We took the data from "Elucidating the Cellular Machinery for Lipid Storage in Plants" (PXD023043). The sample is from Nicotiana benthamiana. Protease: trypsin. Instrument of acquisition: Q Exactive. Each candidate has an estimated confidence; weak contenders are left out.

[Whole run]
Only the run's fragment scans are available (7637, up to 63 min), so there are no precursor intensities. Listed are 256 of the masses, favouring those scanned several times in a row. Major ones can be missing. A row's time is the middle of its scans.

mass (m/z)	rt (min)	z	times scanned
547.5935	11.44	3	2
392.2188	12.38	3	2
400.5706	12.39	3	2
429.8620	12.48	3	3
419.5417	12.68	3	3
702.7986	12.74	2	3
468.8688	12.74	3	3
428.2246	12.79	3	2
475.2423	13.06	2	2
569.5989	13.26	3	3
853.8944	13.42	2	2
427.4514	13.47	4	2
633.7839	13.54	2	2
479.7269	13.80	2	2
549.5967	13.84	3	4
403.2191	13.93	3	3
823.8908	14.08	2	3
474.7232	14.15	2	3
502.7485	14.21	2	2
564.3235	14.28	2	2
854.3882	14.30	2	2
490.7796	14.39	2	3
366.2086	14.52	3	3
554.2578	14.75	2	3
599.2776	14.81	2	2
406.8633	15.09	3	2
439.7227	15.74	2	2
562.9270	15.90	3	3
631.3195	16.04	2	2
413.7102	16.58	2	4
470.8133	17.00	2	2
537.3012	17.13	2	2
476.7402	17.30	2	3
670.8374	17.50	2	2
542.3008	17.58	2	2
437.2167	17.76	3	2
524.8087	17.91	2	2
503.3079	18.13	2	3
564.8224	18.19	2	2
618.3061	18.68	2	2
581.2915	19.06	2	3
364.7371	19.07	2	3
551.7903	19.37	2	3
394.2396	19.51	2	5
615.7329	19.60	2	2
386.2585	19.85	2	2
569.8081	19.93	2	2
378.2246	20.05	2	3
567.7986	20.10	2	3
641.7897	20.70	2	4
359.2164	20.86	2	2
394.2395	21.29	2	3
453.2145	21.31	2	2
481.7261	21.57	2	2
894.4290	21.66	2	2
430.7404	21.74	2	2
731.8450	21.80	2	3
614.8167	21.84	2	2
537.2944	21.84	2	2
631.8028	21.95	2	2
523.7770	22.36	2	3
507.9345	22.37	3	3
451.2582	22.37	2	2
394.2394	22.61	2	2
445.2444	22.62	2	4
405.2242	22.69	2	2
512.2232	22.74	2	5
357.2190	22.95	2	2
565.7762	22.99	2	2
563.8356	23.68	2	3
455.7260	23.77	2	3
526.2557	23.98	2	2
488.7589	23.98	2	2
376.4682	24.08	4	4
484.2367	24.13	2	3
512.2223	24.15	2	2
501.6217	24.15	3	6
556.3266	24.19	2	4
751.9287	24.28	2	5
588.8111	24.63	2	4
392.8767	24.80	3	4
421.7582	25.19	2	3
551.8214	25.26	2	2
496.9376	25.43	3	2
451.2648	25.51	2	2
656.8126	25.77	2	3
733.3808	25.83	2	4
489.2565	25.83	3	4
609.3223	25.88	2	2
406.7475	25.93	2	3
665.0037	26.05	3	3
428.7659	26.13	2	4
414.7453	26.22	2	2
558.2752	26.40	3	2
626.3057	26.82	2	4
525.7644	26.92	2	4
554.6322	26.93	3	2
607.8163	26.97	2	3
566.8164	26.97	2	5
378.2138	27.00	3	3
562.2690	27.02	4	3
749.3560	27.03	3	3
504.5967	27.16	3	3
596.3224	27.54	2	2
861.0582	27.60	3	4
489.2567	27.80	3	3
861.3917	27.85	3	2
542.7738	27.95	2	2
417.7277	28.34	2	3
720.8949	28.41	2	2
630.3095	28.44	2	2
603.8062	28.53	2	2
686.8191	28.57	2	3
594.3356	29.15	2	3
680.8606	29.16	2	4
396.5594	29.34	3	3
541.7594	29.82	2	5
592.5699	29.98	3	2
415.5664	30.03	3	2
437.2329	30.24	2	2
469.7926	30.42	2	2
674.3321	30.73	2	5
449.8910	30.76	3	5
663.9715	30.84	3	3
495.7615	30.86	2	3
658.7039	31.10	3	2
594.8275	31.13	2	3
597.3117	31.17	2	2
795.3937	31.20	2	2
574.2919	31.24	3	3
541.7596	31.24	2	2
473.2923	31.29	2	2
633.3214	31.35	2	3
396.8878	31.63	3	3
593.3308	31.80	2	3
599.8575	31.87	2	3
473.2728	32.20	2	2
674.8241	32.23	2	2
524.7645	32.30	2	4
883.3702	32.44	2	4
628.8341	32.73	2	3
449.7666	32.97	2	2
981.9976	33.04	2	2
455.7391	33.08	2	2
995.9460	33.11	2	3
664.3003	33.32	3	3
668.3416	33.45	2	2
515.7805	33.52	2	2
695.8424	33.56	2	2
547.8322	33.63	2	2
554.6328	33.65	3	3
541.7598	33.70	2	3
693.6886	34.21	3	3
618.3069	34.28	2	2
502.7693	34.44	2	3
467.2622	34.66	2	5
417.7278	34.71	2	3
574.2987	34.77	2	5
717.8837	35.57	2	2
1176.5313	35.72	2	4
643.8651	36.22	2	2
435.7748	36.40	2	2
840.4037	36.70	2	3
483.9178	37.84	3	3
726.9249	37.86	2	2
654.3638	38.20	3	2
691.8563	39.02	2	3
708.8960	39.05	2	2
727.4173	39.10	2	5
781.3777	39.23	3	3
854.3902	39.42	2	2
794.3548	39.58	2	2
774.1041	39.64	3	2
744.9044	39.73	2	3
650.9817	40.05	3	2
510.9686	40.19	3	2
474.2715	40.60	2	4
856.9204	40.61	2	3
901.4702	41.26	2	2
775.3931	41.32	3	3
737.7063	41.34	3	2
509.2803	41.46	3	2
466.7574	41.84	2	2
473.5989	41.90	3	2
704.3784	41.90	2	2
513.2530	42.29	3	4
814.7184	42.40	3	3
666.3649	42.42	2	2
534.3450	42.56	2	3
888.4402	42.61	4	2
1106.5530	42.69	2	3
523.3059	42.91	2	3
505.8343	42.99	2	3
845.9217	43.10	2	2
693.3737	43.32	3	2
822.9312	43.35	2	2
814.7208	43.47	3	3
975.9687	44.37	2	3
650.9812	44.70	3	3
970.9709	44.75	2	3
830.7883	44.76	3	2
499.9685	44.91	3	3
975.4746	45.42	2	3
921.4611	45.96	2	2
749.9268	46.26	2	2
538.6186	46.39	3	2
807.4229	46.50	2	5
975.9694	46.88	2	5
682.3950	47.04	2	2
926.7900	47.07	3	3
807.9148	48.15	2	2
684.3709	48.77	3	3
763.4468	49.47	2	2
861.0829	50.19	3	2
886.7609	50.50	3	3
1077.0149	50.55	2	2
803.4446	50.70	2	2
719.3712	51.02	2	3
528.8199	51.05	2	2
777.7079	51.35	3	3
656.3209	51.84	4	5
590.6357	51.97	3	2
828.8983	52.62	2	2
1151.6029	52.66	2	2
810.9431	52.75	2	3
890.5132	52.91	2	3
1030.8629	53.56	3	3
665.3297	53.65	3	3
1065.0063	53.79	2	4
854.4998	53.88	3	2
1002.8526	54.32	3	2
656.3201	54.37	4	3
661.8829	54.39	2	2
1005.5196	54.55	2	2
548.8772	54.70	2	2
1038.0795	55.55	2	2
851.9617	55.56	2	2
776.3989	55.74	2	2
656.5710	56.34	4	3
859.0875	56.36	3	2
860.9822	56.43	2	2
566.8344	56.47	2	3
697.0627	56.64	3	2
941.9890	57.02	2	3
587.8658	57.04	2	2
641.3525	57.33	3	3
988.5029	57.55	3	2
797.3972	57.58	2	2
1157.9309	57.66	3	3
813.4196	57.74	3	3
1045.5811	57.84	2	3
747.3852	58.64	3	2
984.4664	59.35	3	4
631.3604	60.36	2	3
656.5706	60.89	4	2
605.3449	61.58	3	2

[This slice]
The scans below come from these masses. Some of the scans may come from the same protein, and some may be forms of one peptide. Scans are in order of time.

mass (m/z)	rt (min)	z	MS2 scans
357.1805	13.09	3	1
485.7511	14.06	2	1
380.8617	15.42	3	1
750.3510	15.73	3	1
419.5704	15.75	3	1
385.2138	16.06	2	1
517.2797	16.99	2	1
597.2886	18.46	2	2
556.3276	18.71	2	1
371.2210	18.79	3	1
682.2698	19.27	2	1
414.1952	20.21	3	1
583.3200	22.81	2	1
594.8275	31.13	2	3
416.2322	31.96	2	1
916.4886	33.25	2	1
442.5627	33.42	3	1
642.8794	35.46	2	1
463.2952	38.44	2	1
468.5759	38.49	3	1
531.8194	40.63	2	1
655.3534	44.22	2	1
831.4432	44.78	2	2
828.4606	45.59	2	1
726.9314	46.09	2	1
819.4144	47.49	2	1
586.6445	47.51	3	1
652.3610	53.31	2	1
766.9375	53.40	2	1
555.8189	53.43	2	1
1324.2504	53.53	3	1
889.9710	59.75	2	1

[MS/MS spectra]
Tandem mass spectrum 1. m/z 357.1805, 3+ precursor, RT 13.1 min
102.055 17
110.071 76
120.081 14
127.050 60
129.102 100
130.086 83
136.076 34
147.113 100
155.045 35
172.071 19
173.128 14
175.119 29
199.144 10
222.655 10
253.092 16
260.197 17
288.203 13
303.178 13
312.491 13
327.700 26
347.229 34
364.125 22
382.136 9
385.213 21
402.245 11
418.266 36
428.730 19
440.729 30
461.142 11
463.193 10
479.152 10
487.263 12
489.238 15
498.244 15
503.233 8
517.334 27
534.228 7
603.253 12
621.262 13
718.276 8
Fragment ions: E immonium 102.055 | H immonium 110.071 | y1-H2O+ 129.102 | y1-NH3+ 130.086 | y1+ 147.113 | b2-NH3+ 155.045 | b2+ 172.071 | int. DH 253.092 | y2+ 260.197 | y6++ 327.700 | y3+ 347.229 | int. EDH-H2O 364.125 | int. EDH 382.136 | y7++ 385.213 | y4+ 418.266 | y8-H2O++ 440.729 | y9-NH3++ 498.244 | y5+ 517.334
Proposed sequence: GNEDHVASIK
Confidence: confident

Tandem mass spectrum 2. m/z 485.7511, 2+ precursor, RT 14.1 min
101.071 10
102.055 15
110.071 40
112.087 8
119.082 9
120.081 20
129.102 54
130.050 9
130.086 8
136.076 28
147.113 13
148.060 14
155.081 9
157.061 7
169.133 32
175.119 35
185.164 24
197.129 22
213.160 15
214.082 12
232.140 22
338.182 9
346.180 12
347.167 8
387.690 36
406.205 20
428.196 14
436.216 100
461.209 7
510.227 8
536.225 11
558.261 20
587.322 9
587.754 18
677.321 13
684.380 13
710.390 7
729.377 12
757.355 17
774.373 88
Fragment ions: R-NH3 immonium 112.087 | int. PG 155.081 | a2+ 169.133 | y1+ 175.119 | b2+ 197.129 | y8++ 387.690 | y4+ 406.205 | y9++ 436.216 | y7+ 677.321 | y8+ 774.373
Proposed sequence: VPPGVDSGSR
Confidence: fairly confident

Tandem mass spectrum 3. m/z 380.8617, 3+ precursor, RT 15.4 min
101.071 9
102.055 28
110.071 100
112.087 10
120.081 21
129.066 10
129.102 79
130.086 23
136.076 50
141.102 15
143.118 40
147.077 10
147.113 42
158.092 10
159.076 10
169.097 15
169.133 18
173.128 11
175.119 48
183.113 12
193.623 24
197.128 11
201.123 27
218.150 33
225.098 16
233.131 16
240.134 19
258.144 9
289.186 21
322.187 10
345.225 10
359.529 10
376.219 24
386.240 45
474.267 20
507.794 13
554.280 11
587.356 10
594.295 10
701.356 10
Fragment ions: E immonium 102.055 | H immonium 110.071 | y1-H2O+ 129.102 | y1-NH3+ 130.086 | y1+ 147.113 | y4++ 193.623 | b2-CH4SO+ 197.128 | y2-NH3+ 201.123 | y2+ 218.150 | a2+ 233.131 | int. PAA 240.134 | y3+ 289.186 | precursor-CH4SO+++ 359.529 | y4+ 386.240 | b5-CH4SO+ 554.280
Proposed sequence: M(+15.99)LEVEHPAAK
Confidence: fairly confident

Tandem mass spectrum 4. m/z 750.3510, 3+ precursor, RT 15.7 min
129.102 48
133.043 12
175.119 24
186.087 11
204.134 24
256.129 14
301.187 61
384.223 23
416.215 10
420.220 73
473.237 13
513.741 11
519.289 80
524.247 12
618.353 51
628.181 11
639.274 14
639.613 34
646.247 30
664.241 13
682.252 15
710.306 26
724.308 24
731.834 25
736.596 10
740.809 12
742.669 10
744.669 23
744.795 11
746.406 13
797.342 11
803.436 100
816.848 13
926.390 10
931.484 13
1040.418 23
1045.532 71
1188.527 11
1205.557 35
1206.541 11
Fragment ions: C(cam) immonium 133.043 | y1+ 175.119 | int. GQ 186.087 | b3+ 256.129 | b4+ 384.223 | y4+ 420.220 | b10-H2O++ 513.741 | y5+ 519.289 | y6+ 618.353 | precursor-NH3+++ 744.669 | y7+ 746.406 | y8+ 803.436 | b9-NH3+ 926.390 | y9+ 931.484 | y11+ 1045.532 | y12-NH3+ 1188.527 | y12+ 1205.557
Proposed sequence: PGTKPSTC(+57.02)NTC(+57.02)GGQGQVVSSAR
Confidence: confident

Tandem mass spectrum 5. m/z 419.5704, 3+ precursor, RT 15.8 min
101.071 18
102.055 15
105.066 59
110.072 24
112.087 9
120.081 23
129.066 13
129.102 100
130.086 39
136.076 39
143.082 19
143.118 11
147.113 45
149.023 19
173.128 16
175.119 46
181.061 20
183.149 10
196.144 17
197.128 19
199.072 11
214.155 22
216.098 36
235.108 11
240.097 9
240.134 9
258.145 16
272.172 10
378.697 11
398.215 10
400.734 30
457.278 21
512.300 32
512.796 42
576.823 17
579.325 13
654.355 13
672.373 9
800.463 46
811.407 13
Fragment ions: Q immonium 101.071 | E immonium 102.055 | R-NH3 immonium 112.087 | y1-H2O+ 129.102 | y1-NH3+ 130.086 | y1+ 147.113 | b2-NH3+ 199.072 | b2+ 216.098 | y2-H2O+ 258.145 | y7++ 400.734 | y8++ 457.278 | y9-H2O++ 512.300 | y9-NH3++ 512.796 | y10-NH3++ 576.823 | y7+ 800.463
Proposed sequence: SQQISARPIEK
Confidence: fairly confident

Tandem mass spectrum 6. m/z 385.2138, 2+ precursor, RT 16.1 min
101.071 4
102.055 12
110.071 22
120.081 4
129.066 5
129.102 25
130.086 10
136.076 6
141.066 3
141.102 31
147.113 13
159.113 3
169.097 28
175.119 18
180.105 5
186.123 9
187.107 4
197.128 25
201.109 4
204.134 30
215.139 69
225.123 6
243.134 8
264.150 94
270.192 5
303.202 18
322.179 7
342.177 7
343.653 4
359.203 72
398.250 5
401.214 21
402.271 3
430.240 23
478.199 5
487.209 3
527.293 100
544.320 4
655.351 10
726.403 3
Fragment ions: a1+ 102.055 | int. PA-CO 141.102 | int. PA 169.097 | y1+ 175.119 | a2+ 215.139 | b2-H2O+ 225.123 | b2+ 243.134 | y5++ 264.150 | b3-H2O+ 322.179 | y3-NH3+ 342.177 | y3+ 359.203 | y4+ 430.240 | y5+ 527.293
Proposed sequence: ELPAPSR
Confidence: fairly confident

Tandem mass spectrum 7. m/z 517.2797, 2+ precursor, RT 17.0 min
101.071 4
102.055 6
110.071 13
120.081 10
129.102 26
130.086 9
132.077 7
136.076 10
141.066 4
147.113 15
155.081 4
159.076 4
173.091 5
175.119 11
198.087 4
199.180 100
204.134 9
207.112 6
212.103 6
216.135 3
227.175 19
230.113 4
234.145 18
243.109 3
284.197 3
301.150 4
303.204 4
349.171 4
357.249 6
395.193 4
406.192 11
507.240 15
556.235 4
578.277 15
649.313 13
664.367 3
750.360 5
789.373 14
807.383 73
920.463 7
Fragment ions: y1-H2O+ 129.102 | y1-NH3+ 130.086 | int. GT-H2O 141.066 | y1+ 147.113 | int. TA-H2O 155.081 | int. GT 159.076 | int. TA 173.091 | a2+ 199.180 | int. GTA-H2O 212.103 | y2-H2O+ 216.135 | b2+ 227.175 | int. GTA 230.113 | y2+ 234.145 | b3+ 284.197 | int. GTAA 301.150 | y3+ 349.171 | y9-H2O++ 395.193 | y4+ 406.192 | y5+ 507.240 | y6+ 578.277 | y7+ 649.313 | y8+ 750.360 | y9-H2O+ 789.373 | y9+ 807.383 | y10+ 920.463
Proposed sequence: LIGTAATGDSK
Confidence: confident

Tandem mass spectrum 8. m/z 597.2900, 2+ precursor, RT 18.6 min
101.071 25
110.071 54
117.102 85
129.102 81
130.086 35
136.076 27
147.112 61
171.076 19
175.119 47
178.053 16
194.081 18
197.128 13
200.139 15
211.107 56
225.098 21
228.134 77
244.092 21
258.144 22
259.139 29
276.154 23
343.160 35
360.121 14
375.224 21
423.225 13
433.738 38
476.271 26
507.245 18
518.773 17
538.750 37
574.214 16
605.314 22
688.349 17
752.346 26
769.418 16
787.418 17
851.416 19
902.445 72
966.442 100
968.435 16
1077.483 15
Fragment ions: Q immonium 101.071 | y1-H2O+ 129.102 | y1-NH3+ 130.086 | y1+ 147.112 | a2+ 200.139 | b2-NH3+ 211.107 | b2+ 228.134 | int. QD 244.092 | y2-H2O+ 258.144 | y2+ 276.154 | b3+ 343.160 | y3+ 375.224 | y4+ 476.271 | y9-H2O++ 538.750 | y5+ 605.314 | y6-CH4SO+ 688.349 | y6+ 752.346 | y7-CH4SO+ 787.418 | y7+ 851.416 | y8-CH4SO+ 902.445 | y8+ 966.442 | y9-NH3+ 1077.483
Proposed sequence: VQDVM(+15.99)ETVEK
Confidence: confident

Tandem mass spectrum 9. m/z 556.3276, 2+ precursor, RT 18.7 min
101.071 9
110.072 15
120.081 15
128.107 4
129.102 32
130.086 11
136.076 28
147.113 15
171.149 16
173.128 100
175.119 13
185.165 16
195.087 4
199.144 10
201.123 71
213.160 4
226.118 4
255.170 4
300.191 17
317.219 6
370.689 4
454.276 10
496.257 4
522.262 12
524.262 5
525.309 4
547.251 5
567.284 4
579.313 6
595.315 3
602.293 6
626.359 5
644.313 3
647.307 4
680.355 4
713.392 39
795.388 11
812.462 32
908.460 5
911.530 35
Fragment ions: H immonium 110.072 | y1-H2O+ 129.102 | y1-NH3+ 130.086 | y1+ 147.113 | int. VV-CO 171.149 | a2+ 173.128 | int. HG 195.087 | int. VV 199.144 | b2+ 201.123 | b3+ 300.191 | y3+ 317.219 | y4+ 454.276 | y5+ 525.309 | y6+ 626.359 | y7+ 713.392 | y8+ 812.462 | y9+ 911.530
Proposed sequence: TVVVSTAHGLK
Confidence: confident

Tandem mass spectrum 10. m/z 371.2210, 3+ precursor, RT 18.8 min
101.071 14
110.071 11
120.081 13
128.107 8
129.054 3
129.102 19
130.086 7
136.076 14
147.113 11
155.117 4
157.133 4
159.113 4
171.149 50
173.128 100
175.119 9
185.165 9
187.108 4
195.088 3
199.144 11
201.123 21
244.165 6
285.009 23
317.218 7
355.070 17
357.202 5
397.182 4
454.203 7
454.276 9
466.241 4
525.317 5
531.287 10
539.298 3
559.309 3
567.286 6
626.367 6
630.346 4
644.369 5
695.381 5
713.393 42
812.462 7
Same neutral mass as scan 9, at another charge and at about the same time. Shared peaks include that scan's b2+, y1+, y3+, y4+, y5+, y6+, y7+ and y8+.
Fragment ions: H immonium 110.071 | y1-H2O+ 129.102 | y1-NH3+ 130.086 | y1+ 147.113 | y3++ 159.113 | int. VV-CO 171.149 | a2+ 173.128 | int. VS 187.108 | int. HG 195.088 | int. VV 199.144 | b2+ 201.123 | y3+ 317.218 | y7++ 357.202 | int. STAH 397.182 | y4+ 454.276 | y5+ 525.317 | y6+ 626.367 | y7-H2O+ 695.381 | y7+ 713.393 | y8+ 812.462
Proposed sequence: TVVVSTAHGLK
Confidence: confident

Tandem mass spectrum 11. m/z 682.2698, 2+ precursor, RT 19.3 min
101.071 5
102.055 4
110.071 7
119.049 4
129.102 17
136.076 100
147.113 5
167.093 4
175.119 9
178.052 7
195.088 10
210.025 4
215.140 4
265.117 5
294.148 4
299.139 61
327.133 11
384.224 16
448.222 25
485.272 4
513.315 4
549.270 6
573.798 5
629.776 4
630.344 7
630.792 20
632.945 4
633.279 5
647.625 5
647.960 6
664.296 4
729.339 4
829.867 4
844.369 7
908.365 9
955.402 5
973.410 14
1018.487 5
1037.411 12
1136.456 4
Fragment ions: E immonium 102.055 | y1-H2O+ 129.102 | Y immonium 136.076 | y1+ 147.113 | y2+ 294.148 | a2+ 299.139 | b2+ 327.133 | y4-CH4SO+ 384.224 | y4+ 448.222 | y5-CH4SO+ 485.272 | y5+ 549.270 | y6+ 664.296 | y7-CH4SO+ 729.339 | y8-CH4SO+ 844.369 | y8+ 908.365 | y9-CH4SO+ 973.410 | y9+ 1037.411
Proposed sequence: YYEDEDTPGM(+15.99)K
Confidence: confident

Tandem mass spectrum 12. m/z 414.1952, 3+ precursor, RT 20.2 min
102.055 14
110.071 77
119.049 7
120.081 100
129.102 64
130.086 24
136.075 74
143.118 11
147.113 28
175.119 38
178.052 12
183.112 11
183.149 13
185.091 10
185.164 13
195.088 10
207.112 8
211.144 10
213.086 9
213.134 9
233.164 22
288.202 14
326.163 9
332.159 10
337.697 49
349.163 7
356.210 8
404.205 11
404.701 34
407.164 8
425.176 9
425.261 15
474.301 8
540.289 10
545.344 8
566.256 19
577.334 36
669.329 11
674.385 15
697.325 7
Fragment ions: E immonium 102.055 | H immonium 110.071 | F immonium 120.081 | y1+ 175.119 | b2+ 195.088 | y3++ 213.134 | y2+ 288.202 | y5-H2O++ 326.163 | b4-H2O+ 407.164 | b4+ 425.176 | y3+ 425.261 | y4+ 540.289 | y5+ 669.329
Proposed sequence: HGETFEDHLR
Confidence: confident

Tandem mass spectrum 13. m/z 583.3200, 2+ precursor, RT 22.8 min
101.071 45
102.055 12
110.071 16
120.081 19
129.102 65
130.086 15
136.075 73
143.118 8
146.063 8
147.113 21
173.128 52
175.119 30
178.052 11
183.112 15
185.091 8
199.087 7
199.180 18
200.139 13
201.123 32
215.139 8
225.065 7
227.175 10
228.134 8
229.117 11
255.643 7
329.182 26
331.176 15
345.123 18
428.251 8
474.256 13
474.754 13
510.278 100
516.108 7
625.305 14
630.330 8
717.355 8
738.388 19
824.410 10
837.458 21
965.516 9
Fragment ions: Q immonium 101.071 | H immonium 110.071 | a2+ 173.128 | y1+ 175.119 | b2-H2O+ 183.112 | int. QV-CO 200.139 | b2+ 201.123 | int. QV 228.134 | int. ID 229.117 | b3+ 329.182 | b4+ 428.251 | y8-H2O++ 474.256 | y8-H2O++ M+1 474.754 | y4+ 510.278 | y5+ 625.305 | y6+ 738.388 | y7+ 837.458 | y8+ 965.516
Proposed sequence: SLQVIDPHTR
Confidence: confident

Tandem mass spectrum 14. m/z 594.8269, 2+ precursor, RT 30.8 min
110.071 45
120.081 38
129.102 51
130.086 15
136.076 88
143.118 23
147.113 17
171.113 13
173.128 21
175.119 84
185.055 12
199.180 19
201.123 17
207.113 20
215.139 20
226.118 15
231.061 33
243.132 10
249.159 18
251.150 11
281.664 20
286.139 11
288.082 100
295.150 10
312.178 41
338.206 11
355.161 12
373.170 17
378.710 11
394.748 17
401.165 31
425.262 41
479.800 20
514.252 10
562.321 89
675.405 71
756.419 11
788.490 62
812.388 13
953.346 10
Fragment ions: H immonium 110.071 | Y immonium 136.076 | y1+ 175.119 | y2-NH3+ 295.150 | y2+ 312.178 | y3+ 425.262
Proposed sequence: KGRAMYGIHR
Confidence: tentative

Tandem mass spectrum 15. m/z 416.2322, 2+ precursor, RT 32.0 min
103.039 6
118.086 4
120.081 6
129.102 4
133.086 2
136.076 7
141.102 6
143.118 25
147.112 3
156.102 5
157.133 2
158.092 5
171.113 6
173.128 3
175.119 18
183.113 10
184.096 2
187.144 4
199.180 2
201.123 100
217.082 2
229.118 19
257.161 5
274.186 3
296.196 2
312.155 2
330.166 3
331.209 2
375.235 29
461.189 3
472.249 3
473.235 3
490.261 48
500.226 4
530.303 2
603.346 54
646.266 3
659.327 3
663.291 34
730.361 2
Fragment ions: y1-NH3+ 158.092 | y1+ 175.119 | a2+ 201.123 | int. DT 217.082 | b2+ 229.118 | y2-NH3+ 257.161 | y2+ 274.186 | int. IDT-H2O 312.155 | int. IDT 330.166 | y3+ 375.235 | y4-H2O+ 472.249 | y4-NH3+ 473.235 | y4+ 490.261 | y5+ 603.346
Proposed sequence: DLIDTVR
Confidence: confident

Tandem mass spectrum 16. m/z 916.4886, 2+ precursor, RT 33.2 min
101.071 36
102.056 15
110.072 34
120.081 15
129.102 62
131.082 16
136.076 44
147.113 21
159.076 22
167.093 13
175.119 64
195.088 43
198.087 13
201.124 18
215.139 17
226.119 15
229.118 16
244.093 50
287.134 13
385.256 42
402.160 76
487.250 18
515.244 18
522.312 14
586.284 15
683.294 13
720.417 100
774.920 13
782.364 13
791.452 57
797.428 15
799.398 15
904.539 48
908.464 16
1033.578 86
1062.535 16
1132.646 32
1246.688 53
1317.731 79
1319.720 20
Fragment ions: Q immonium 101.071 | E immonium 102.056 | H immonium 110.072 | a2+ 131.082 | b2+ 159.076 | y1+ 175.119 | int. DI-CO 201.124 | int. DI 229.118 | int. QD 244.093 | b3+ 287.134 | y3+ 385.256 | b4+ 402.160 | a5+ 487.250 | b5+ 515.244 | y4+ 522.312 | b6+ 586.284 | b7-NH3+ 683.294 | y6+ 720.417 | b8-NH3+ 782.364 | y7+ 791.452 | b8+ 799.398 | y8+ 904.539 | y9+ 1033.578 | y10+ 1132.646 | y11+ 1246.688 | y12+ 1317.731
Proposed sequence: SAQDIANVELAPTHPIR
Confidence: confident

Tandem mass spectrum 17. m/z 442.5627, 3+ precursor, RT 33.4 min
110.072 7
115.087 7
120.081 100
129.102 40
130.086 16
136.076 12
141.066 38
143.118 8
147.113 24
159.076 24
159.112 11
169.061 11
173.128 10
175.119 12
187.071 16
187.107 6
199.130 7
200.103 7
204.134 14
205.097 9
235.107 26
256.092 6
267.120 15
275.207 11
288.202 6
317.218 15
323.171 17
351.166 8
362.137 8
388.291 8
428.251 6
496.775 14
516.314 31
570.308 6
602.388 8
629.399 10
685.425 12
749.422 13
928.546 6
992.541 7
Fragment ions: F immonium 120.081 | y1-H2O+ 129.102 | y1-NH3+ 130.086 | y1+ 147.113 | a2+ 159.076 | int. SV-CO 159.112 | b2-H2O+ 169.061 | b2+ 187.071 | int. SV 187.107 | int. FG 205.097 | y2+ 275.207 | int. VM(+15.99)D 362.137 | y3+ 388.291 | y9++ 496.775 | y10++ 570.308 | y5+ 602.388 | y6-CH4SO+ 685.425 | y6+ 749.422 | y9-CH4SO+ 928.546 | y9+ 992.541
Proposed sequence: ADFGSVM(+15.99)DVLKK
Confidence: confident

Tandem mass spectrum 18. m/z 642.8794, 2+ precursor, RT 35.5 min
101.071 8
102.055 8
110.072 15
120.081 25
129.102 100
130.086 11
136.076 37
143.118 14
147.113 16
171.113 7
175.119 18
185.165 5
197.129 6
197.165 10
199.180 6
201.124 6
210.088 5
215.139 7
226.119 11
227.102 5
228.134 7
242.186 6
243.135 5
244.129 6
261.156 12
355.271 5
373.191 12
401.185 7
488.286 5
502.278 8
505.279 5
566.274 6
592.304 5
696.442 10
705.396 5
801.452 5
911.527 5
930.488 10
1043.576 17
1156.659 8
Fragment ions: E immonium 102.055 | y1-H2O+ 129.102 | y1-NH3+ 130.086 | y1+ 147.113 | b2+ 242.186 | y2-NH3+ 244.129 | y2+ 261.156 | b3+ 355.271 | y4+ 488.286 | y7+ 801.452 | b8+ 911.527 | y8+ 930.488 | y9+ 1043.576 | y10+ 1156.659
Proposed sequence: KLIEELANLNK
Confidence: confident

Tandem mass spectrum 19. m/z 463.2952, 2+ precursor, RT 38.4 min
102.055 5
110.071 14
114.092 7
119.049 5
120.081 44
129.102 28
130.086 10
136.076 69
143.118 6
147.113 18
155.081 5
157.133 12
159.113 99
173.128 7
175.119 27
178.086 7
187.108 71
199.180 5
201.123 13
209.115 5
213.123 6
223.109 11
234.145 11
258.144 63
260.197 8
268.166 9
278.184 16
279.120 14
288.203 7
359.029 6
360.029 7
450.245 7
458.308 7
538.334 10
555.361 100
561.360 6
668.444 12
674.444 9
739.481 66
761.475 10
Fragment ions: int. PG 155.081 | a2+ 159.113 | y1+ 175.119 | b2+ 187.108 | b3+ 258.144 | int. LPG 268.166 | y5++ 278.184 | y2+ 288.203 | y4+ 458.308 | y5-NH3+ 538.334 | y5+ 555.361 | y6+ 668.444 | y7+ 739.481
Proposed sequence: SVALPGLIR
Confidence: confident

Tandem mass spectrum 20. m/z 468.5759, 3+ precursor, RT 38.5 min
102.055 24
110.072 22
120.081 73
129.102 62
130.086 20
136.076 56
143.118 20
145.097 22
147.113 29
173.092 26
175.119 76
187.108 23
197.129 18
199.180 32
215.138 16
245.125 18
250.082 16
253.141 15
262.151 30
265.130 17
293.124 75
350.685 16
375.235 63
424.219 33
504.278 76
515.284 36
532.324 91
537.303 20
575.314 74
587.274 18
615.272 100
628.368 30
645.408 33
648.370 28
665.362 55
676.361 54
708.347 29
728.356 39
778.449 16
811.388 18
Fragment ions: E immonium 102.055 | y1+ 175.119 | a2+ 187.108 | y2-NH3+ 245.125 | y2+ 262.151 | y3+ 375.235 | y4+ 504.278 | y5+ 575.314 | a5+ 587.274 | b5+ 615.272 | y6+ 676.361 | b6+ 728.356 | b7-H2O+ 811.388
Proposed sequence: DVRDEITAEISR
Confidence: confident

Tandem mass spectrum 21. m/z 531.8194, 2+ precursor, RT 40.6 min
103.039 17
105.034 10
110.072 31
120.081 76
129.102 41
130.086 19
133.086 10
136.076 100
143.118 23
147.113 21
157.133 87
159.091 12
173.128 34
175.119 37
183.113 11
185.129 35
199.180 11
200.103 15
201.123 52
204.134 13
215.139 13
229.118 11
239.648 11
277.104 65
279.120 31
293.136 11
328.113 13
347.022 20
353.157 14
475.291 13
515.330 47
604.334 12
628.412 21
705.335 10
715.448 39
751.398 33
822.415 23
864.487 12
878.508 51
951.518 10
Fragment ions: Y immonium 136.076 | a2+ 157.133 | y1+ 175.119 | b2+ 185.129 | y5+ 515.330 | y6+ 628.412 | y7+ 715.448 | y8+ 878.508
Proposed sequence: AIYSLGAIVR
Confidence: confident

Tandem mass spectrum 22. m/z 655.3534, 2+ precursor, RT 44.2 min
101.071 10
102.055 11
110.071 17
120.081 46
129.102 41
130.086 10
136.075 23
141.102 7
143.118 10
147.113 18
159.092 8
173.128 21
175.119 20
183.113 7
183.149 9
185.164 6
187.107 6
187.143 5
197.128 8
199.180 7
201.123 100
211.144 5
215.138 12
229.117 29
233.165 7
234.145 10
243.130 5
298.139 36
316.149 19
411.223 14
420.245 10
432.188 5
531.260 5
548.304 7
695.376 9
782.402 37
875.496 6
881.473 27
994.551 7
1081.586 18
Fragment ions: Q immonium 101.071 | F immonium 120.081 | y1-H2O+ 129.102 | y1-NH3+ 130.086 | y1+ 147.113 | int. VS 187.107 | a2+ 201.123 | b2+ 229.117 | y2+ 234.145 | b3-H2O+ 298.139 | b3+ 316.149 | b4-H2O+ 411.223 | y4+ 420.245 | y5+ 548.304 | y6+ 695.376 | y7+ 782.402 | y8+ 881.473 | y9+ 994.551 | y10+ 1081.586
Proposed sequence: DISLVSFQSVSK
Confidence: confident

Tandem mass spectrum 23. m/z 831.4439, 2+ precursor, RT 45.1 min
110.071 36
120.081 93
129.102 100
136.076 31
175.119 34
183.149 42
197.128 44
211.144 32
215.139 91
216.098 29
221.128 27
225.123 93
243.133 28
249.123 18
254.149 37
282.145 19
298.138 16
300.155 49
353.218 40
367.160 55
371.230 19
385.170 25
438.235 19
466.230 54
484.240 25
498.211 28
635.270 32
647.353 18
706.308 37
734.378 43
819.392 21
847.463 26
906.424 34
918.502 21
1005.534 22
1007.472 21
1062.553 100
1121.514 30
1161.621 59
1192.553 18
Fragment ions: no ion series assigned
Proposed sequence: no confident match

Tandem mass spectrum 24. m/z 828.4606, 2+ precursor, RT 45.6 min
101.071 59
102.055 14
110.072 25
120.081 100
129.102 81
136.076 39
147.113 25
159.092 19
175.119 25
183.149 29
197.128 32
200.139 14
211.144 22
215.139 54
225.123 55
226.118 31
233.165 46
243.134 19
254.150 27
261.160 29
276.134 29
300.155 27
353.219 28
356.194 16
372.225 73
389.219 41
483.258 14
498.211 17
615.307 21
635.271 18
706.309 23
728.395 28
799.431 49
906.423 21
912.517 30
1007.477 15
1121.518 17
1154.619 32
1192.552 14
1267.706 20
Fragment ions: Q immonium 101.071 | E immonium 102.055 | F immonium 120.081 | y1-H2O+ 129.102 | y1+ 147.113 | a2+ 233.165 | b2+ 261.160 | int. QLN 356.194 | y3+ 372.225 | b3+ 389.219 | y4-H2O+ 483.258 | y5+ 615.307 | y6+ 728.395 | y7+ 799.431 | y8+ 912.517 | y10+ 1154.619 | y11+ 1267.706
Proposed sequence: LFQLNQLALNEPQK
Confidence: confident

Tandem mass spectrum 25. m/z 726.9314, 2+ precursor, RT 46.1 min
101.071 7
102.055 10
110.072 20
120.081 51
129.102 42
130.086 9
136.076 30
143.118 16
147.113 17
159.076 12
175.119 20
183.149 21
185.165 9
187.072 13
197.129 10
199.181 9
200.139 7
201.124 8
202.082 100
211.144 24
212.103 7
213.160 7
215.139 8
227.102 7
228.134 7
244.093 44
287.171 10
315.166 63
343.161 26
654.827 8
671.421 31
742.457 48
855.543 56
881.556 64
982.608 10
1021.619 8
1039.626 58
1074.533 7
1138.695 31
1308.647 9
Fragment ions: Q immonium 101.071 | y1+ 175.119 | b2+ 202.082 | a3+ 287.171 | b3+ 315.166 | y8+ 881.556 | y9+ 982.608 | y10-H2O+ 1021.619 | y10+ 1039.626 | y11+ 1138.695
Proposed sequence: SNIVGTPAALLLQR
Confidence: fairly confident

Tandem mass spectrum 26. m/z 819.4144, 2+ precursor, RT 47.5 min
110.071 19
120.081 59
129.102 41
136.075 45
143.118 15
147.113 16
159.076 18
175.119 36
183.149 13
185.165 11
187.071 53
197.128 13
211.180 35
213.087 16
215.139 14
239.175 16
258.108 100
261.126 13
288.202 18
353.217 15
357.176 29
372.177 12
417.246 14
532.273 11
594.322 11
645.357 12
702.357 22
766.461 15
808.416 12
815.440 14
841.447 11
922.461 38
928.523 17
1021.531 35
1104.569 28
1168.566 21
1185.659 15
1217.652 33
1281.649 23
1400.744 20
Fragment ions: Y immonium 136.075 | a2+ 159.076 | y1+ 175.119 | b2+ 187.071 | b3+ 258.108 | int. LM(+15.99) 261.126 | y2+ 288.202 | b4+ 357.176 | y3+ 417.246 | y4+ 532.273 | y5+ 645.357 | y6+ 808.416 | y7+ 922.461 | y8+ 1021.531 | y9-CH4SO+ 1104.569 | y9+ 1168.566 | y10-CH4SO+ 1217.652 | y10+ 1281.649
Proposed sequence: DAAVLM(+15.99)VNYIDEIR
Confidence: confident

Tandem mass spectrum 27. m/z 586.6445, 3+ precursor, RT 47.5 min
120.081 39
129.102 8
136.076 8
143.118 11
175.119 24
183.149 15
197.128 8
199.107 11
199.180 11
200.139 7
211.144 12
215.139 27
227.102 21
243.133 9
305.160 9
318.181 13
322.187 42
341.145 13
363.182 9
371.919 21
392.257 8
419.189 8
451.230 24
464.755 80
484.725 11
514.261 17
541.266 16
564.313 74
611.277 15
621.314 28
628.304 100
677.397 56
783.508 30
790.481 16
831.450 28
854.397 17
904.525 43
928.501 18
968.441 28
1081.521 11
Fragment ions: F immonium 120.081 | y1+ 175.119 | int. PE-CO 199.107 | int. LE-CO 215.139 | int. PE 227.102 | int. LE 243.133 | y2-NH3+ 305.160 | y2+ 322.187 | int. NPE 341.145 | b6++ 363.182 | b7-NH3++ 419.189 | y3+ 451.230 | b8++ 484.725 | b4+ 514.261 | b9++ 541.266 | y4+ 564.313 | b5-NH3+ 611.277 | b5+ 628.304 | y5+ 677.397 | y6+ 790.481 | b7+ 854.397 | y7+ 904.525 | b8+ 968.441 | b9+ 1081.521
Proposed sequence: LREDNPENLLLEFR
Confidence: confident

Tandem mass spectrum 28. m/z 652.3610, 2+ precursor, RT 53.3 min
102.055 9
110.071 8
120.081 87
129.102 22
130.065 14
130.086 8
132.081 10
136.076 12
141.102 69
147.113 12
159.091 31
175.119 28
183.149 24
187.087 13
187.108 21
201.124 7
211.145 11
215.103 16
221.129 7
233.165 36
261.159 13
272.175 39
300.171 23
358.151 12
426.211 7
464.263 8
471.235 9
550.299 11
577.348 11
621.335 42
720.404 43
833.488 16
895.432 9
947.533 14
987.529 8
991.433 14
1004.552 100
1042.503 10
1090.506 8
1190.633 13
Fragment ions: E immonium 102.055 | F immonium 120.081 | W immonium 159.091 | y1+ 175.119 | a2+ 272.175 | b2+ 300.171 | int. WGN 358.151 | b4+ 471.235 | y4+ 550.299 | y5+ 621.335 | y6+ 720.404 | y7+ 833.488 | y8+ 947.533 | y9-NH3+ 987.529 | y9+ 1004.552 | y10+ 1190.633
Proposed sequence: IWGNLVAFVER
Confidence: confident

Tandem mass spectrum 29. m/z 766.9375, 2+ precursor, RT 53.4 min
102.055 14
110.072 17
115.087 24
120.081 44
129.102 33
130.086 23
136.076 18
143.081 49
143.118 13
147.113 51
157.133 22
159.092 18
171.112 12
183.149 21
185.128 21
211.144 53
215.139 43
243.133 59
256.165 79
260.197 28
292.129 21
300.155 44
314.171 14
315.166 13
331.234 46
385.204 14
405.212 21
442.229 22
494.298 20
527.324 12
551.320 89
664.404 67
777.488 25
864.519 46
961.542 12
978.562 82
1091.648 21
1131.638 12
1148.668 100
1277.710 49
Fragment ions: E immonium 102.055 | a2+ 115.087 | y1-H2O+ 129.102 | y1-NH3+ 130.086 | Y immonium 136.076 | b2+ 143.081 | int. GL-CO 143.118 | y1+ 147.113 | int. AL-CO 157.133 | int. GL 171.112 | int. AL 185.128 | int. LE-CO 215.139 | int. LE 243.133 | b3+ 256.165 | y2+ 260.197 | int. GYA 292.129 | int. LEG 300.155 | int. ALE 314.171 | int. LNS 315.166 | y3+ 331.234 | b4+ 385.204 | int. IGYA 405.212 | b5+ 442.229 | y4+ 494.298 | y5+ 551.320 | y6+ 664.404 | y7+ 777.488 | y8+ 864.519 | y9-NH3+ 961.542 | y9+ 978.562 | y10+ 1091.648 | y11-NH3+ 1131.638 | y11+ 1148.668 | y12+ 1277.710
Proposed sequence: AALEGLNSIIGYAIK
Confidence: confident

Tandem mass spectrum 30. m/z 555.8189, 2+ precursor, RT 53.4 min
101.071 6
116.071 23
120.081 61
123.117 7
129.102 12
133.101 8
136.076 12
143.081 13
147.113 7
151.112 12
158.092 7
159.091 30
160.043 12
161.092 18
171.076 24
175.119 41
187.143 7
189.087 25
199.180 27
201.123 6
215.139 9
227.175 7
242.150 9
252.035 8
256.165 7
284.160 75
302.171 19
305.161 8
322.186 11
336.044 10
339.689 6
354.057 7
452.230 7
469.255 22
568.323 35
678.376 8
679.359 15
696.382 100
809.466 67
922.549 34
Fragment ions: Q immonium 101.071 | F immonium 120.081 | y1-NH3+ 158.092 | a2+ 161.092 | b2-H2O+ 171.076 | y1+ 175.119 | int. TL-CO 187.143 | b2+ 189.087 | int. LI-CO 199.180 | int. TL 215.139 | int. LI 227.175 | int. IQ 242.150 | b3-H2O+ 284.160 | b3+ 302.171 | y2-NH3+ 305.161 | y2+ 322.186 | y3-NH3+ 452.230 | y3+ 469.255 | y4+ 568.323 | y5-NH3+ 679.359 | y5+ 696.382 | y6+ 809.466 | y7+ 922.549
Proposed sequence: STLIQVFFR
Confidence: confident

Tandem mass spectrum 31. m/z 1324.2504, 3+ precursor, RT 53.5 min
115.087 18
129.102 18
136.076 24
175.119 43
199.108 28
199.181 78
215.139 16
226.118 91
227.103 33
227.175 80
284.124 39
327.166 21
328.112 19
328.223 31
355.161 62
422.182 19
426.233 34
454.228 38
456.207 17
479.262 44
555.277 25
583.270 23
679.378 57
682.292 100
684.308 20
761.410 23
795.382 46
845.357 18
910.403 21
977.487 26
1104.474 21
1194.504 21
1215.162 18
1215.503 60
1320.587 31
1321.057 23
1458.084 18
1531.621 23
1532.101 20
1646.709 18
Fragment ions: Y immonium 136.076 | y1+ 175.119 | a2+ 199.181 | b2+ 227.175 | y4-H2O++ 284.124 | int. PDD 328.112 | b3+ 328.223 | int. PEGA 355.161 | y3+ 422.182 | int. PEGAV 454.228 | int. PEGAVE 583.270 | y5+ 682.292 | y6+ 795.382 | y7+ 910.403
Proposed sequence: LITPEGAVEFDC(+57.02)PDDVYILDQAEEM(+15.99)GHDLPYSC(+57.02)R
Confidence: tentative

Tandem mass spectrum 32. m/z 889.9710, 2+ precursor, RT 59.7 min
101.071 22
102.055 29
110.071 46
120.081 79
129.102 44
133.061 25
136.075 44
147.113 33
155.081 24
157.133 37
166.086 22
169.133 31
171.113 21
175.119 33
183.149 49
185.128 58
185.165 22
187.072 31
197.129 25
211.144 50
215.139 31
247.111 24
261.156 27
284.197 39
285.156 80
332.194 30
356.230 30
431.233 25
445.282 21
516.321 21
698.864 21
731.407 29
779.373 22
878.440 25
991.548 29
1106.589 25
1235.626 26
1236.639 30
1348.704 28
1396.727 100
Fragment ions: Q immonium 101.071 | E immonium 102.055 | F immonium 120.081 | y1-H2O+ 129.102 | y1+ 147.113 | a2+ 157.133 | b2+ 185.128 | y2+ 261.156 | b3+ 284.197 | y3+ 332.194 | b4+ 431.233 | y4+ 445.282 | y5+ 516.321 | y7+ 731.407 | y9+ 991.548 | y10+ 1106.589 | y11+ 1235.626 | y11+ M+1 1236.639 | y12+ 1348.704
Proposed sequence: ALVM(+15.99)LEDFLSQALANK
Confidence: confident

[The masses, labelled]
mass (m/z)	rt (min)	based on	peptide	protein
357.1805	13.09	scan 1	GNEDHVASIK	14-3-3 a-1
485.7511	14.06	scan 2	VPPGVDSGSR	DnaJ homolog 1, mitochondrial-like (A0A1U7WVH7)
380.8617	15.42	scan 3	M(+15.99)LEVEHPAAK	T-complex protein 1 subunit alpha (A0A1U7US57)
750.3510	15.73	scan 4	PGTKPSTC(+57.02)NTC(+57.02)GGQGQVVSSAR	DnaJ homolog 1, mitochondrial-like (A0A1U7WVH7)
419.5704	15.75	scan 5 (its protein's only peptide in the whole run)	SQQISARPIEK	26S proteasome non-ATPase regulatory subunit 7 homolog A (A0A1U7VWX3) (rests on one peptide)
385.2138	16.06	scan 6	ELPAPSR	diaminopimelate decarboxylase (A0A1U7WQ51)
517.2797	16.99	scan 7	LIGTAATGDSK	14-3-3 a-1
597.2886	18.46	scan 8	VQDVM(+15.99)ETVEK	diaminopimelate decarboxylase (A0A1U7WQ51)
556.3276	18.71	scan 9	TVVVSTAHGLK	threonine synthase (A0A1U7X2P5)
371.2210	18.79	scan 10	TVVVSTAHGLK	threonine synthase (A0A1U7X2P5)
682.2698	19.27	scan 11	YYEDEDTPGM(+15.99)K	Outer envelope pore protein 16-3, chloroplastic/mitochondrial (A0A1U7UZ48)
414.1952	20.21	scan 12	HGETFEDHLR	diaminopimelate decarboxylase (A0A1U7WQ51)
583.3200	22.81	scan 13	SLQVIDPHTR	Eukaryotic translation initiation factor 3 subunit C (A0A1U7VST9)
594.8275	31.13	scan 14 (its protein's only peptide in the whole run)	KGRAMYGIHR (only a guess)	Craniofacial development protein 2-like (A0A1S3XBR1), if the peptide is right (rests on one peptide)
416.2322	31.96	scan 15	DLIDTVR	diaminopimelate decarboxylase (A0A1U7WQ51)
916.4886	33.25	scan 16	SAQDIANVELAPTHPIR	14-3-3 a-1
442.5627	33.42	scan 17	ADFGSVM(+15.99)DVLKK	threonine synthase (A0A1U7X2P5)
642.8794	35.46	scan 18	KLIEELANLNK	DnaJ homolog 1, mitochondrial-like (A0A1U7WVH7)
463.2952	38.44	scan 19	SVALPGLIR	Outer envelope pore protein 16-3, chloroplastic/mitochondrial (A0A1U7UZ48)
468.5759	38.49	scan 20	DVRDEITAEISR	Bifunctional protein FolD 4, chloroplastic-like (A0A1U7Y8G4)
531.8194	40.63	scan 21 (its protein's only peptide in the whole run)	AIYSLGAIVR	Gamma carbonic anhydrase 1, mitochondrial-like (A0A1S4CJH7) (rests on one peptide)
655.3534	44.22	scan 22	DISLVSFQSVSK	alanine transaminase (A0A1U7YH02)
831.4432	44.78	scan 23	unlabelled	-
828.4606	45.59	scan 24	LFQLNQLALNEPQK	D-glycerate 3-kinase, chloroplastic (A0A1U7XQG9)
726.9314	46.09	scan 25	SNIVGTPAALLLQR	Bifunctional protein FolD 4, chloroplastic-like (A0A1U7Y8G4)
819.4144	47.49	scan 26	DAAVLM(+15.99)VNYIDEIR	diaminopimelate decarboxylase (A0A1U7WQ51)
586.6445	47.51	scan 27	LREDNPENLLLEFR	D-glycerate 3-kinase, chloroplastic (A0A1U7XQG9)
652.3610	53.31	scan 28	IWGNLVAFVER	Eukaryotic translation initiation factor 3 subunit C (A0A1U7VST9)
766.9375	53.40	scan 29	AALEGLNSIIGYAIK	diaminopimelate decarboxylase (A0A1U7WQ51)
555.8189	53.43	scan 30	STLIQVFFR	ABC-type xenobiotic transporter (A0A1U7V817)
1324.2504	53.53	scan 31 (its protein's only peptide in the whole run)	LITPEGAVEFDC(+57.02)PDDVYILDQAEEM(+15.99)GHDLPYSC(+57.02)R (uncertain)	Ferredoxin (P83526), if the peptide is right (rests on one peptide)
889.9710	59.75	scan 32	ALVM(+15.99)LEDFLSQALANK	Eukaryotic translation initiation factor 3 subunit C (A0A1U7VST9)

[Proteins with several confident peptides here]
- Scans 1, 7 and 16: 3 peptides of 14-3-3 a-1 protein (14-3-3 a-1, Q75ZE5, Nicotiana tabacum). These scans cover residues 76-85, 110-120 and 156-172 of its 255 residues.
- Scans 2, 4 and 18: 3 peptides of DnaJ homolog 1, mitochondrial-like (LOC104232408, A0A1U7WVH7, Nicotiana sylvestris). These scans cover residues 237-258, 302-311 and 426-436 of its 444 residues.
- Scans 6, 8, 12, 15, 26 and 29: 6 peptides of diaminopimelate decarboxylase (LOC104226168, A0A1U7WQ51, Nicotiana sylvestris). These scans cover residues 78-87, 107-121, 273-286, 317-323, 418-424 and 466-475 of its 480 residues.
- Scans 9, 10 and 17: 2 peptides of threonine synthase (LOC104233411, A0A1U7X2P5, Nicotiana sylvestris). These scans cover residues 466-476 and 505-516 of its 525 residues.
- Scans 11 and 19: 2 peptides of Outer envelope pore protein 16-3, chloroplastic/mitochondrial (LOC104213477, A0A1U7UZ48, Nicotiana sylvestris). These scans cover residues 9-19 and 50-58 of its 159 residues.
- Scans 13, 28 and 32: 3 peptides of Eukaryotic translation initiation factor 3 subunit C (LOC104216595, A0A1U7VST9, Nicotiana sylvestris). These scans cover residues 119-134, 364-374 and 382-391 of its 924 residues.
- Scans 20 and 25: 2 peptides of Bifunctional protein FolD 4, chloroplastic-like (LOC104241860, A0A1U7Y8G4, Nicotiana sylvestris). These scans cover residues 89-100 and 245-258 of its 369 residues.
- Scans 24 and 27: 2 peptides of D-glycerate 3-kinase, chloroplastic (LOC104239031, A0A1U7XQG9, Nicotiana sylvestris). These scans cover residues 160-173 and 255-268 of its 454 residues.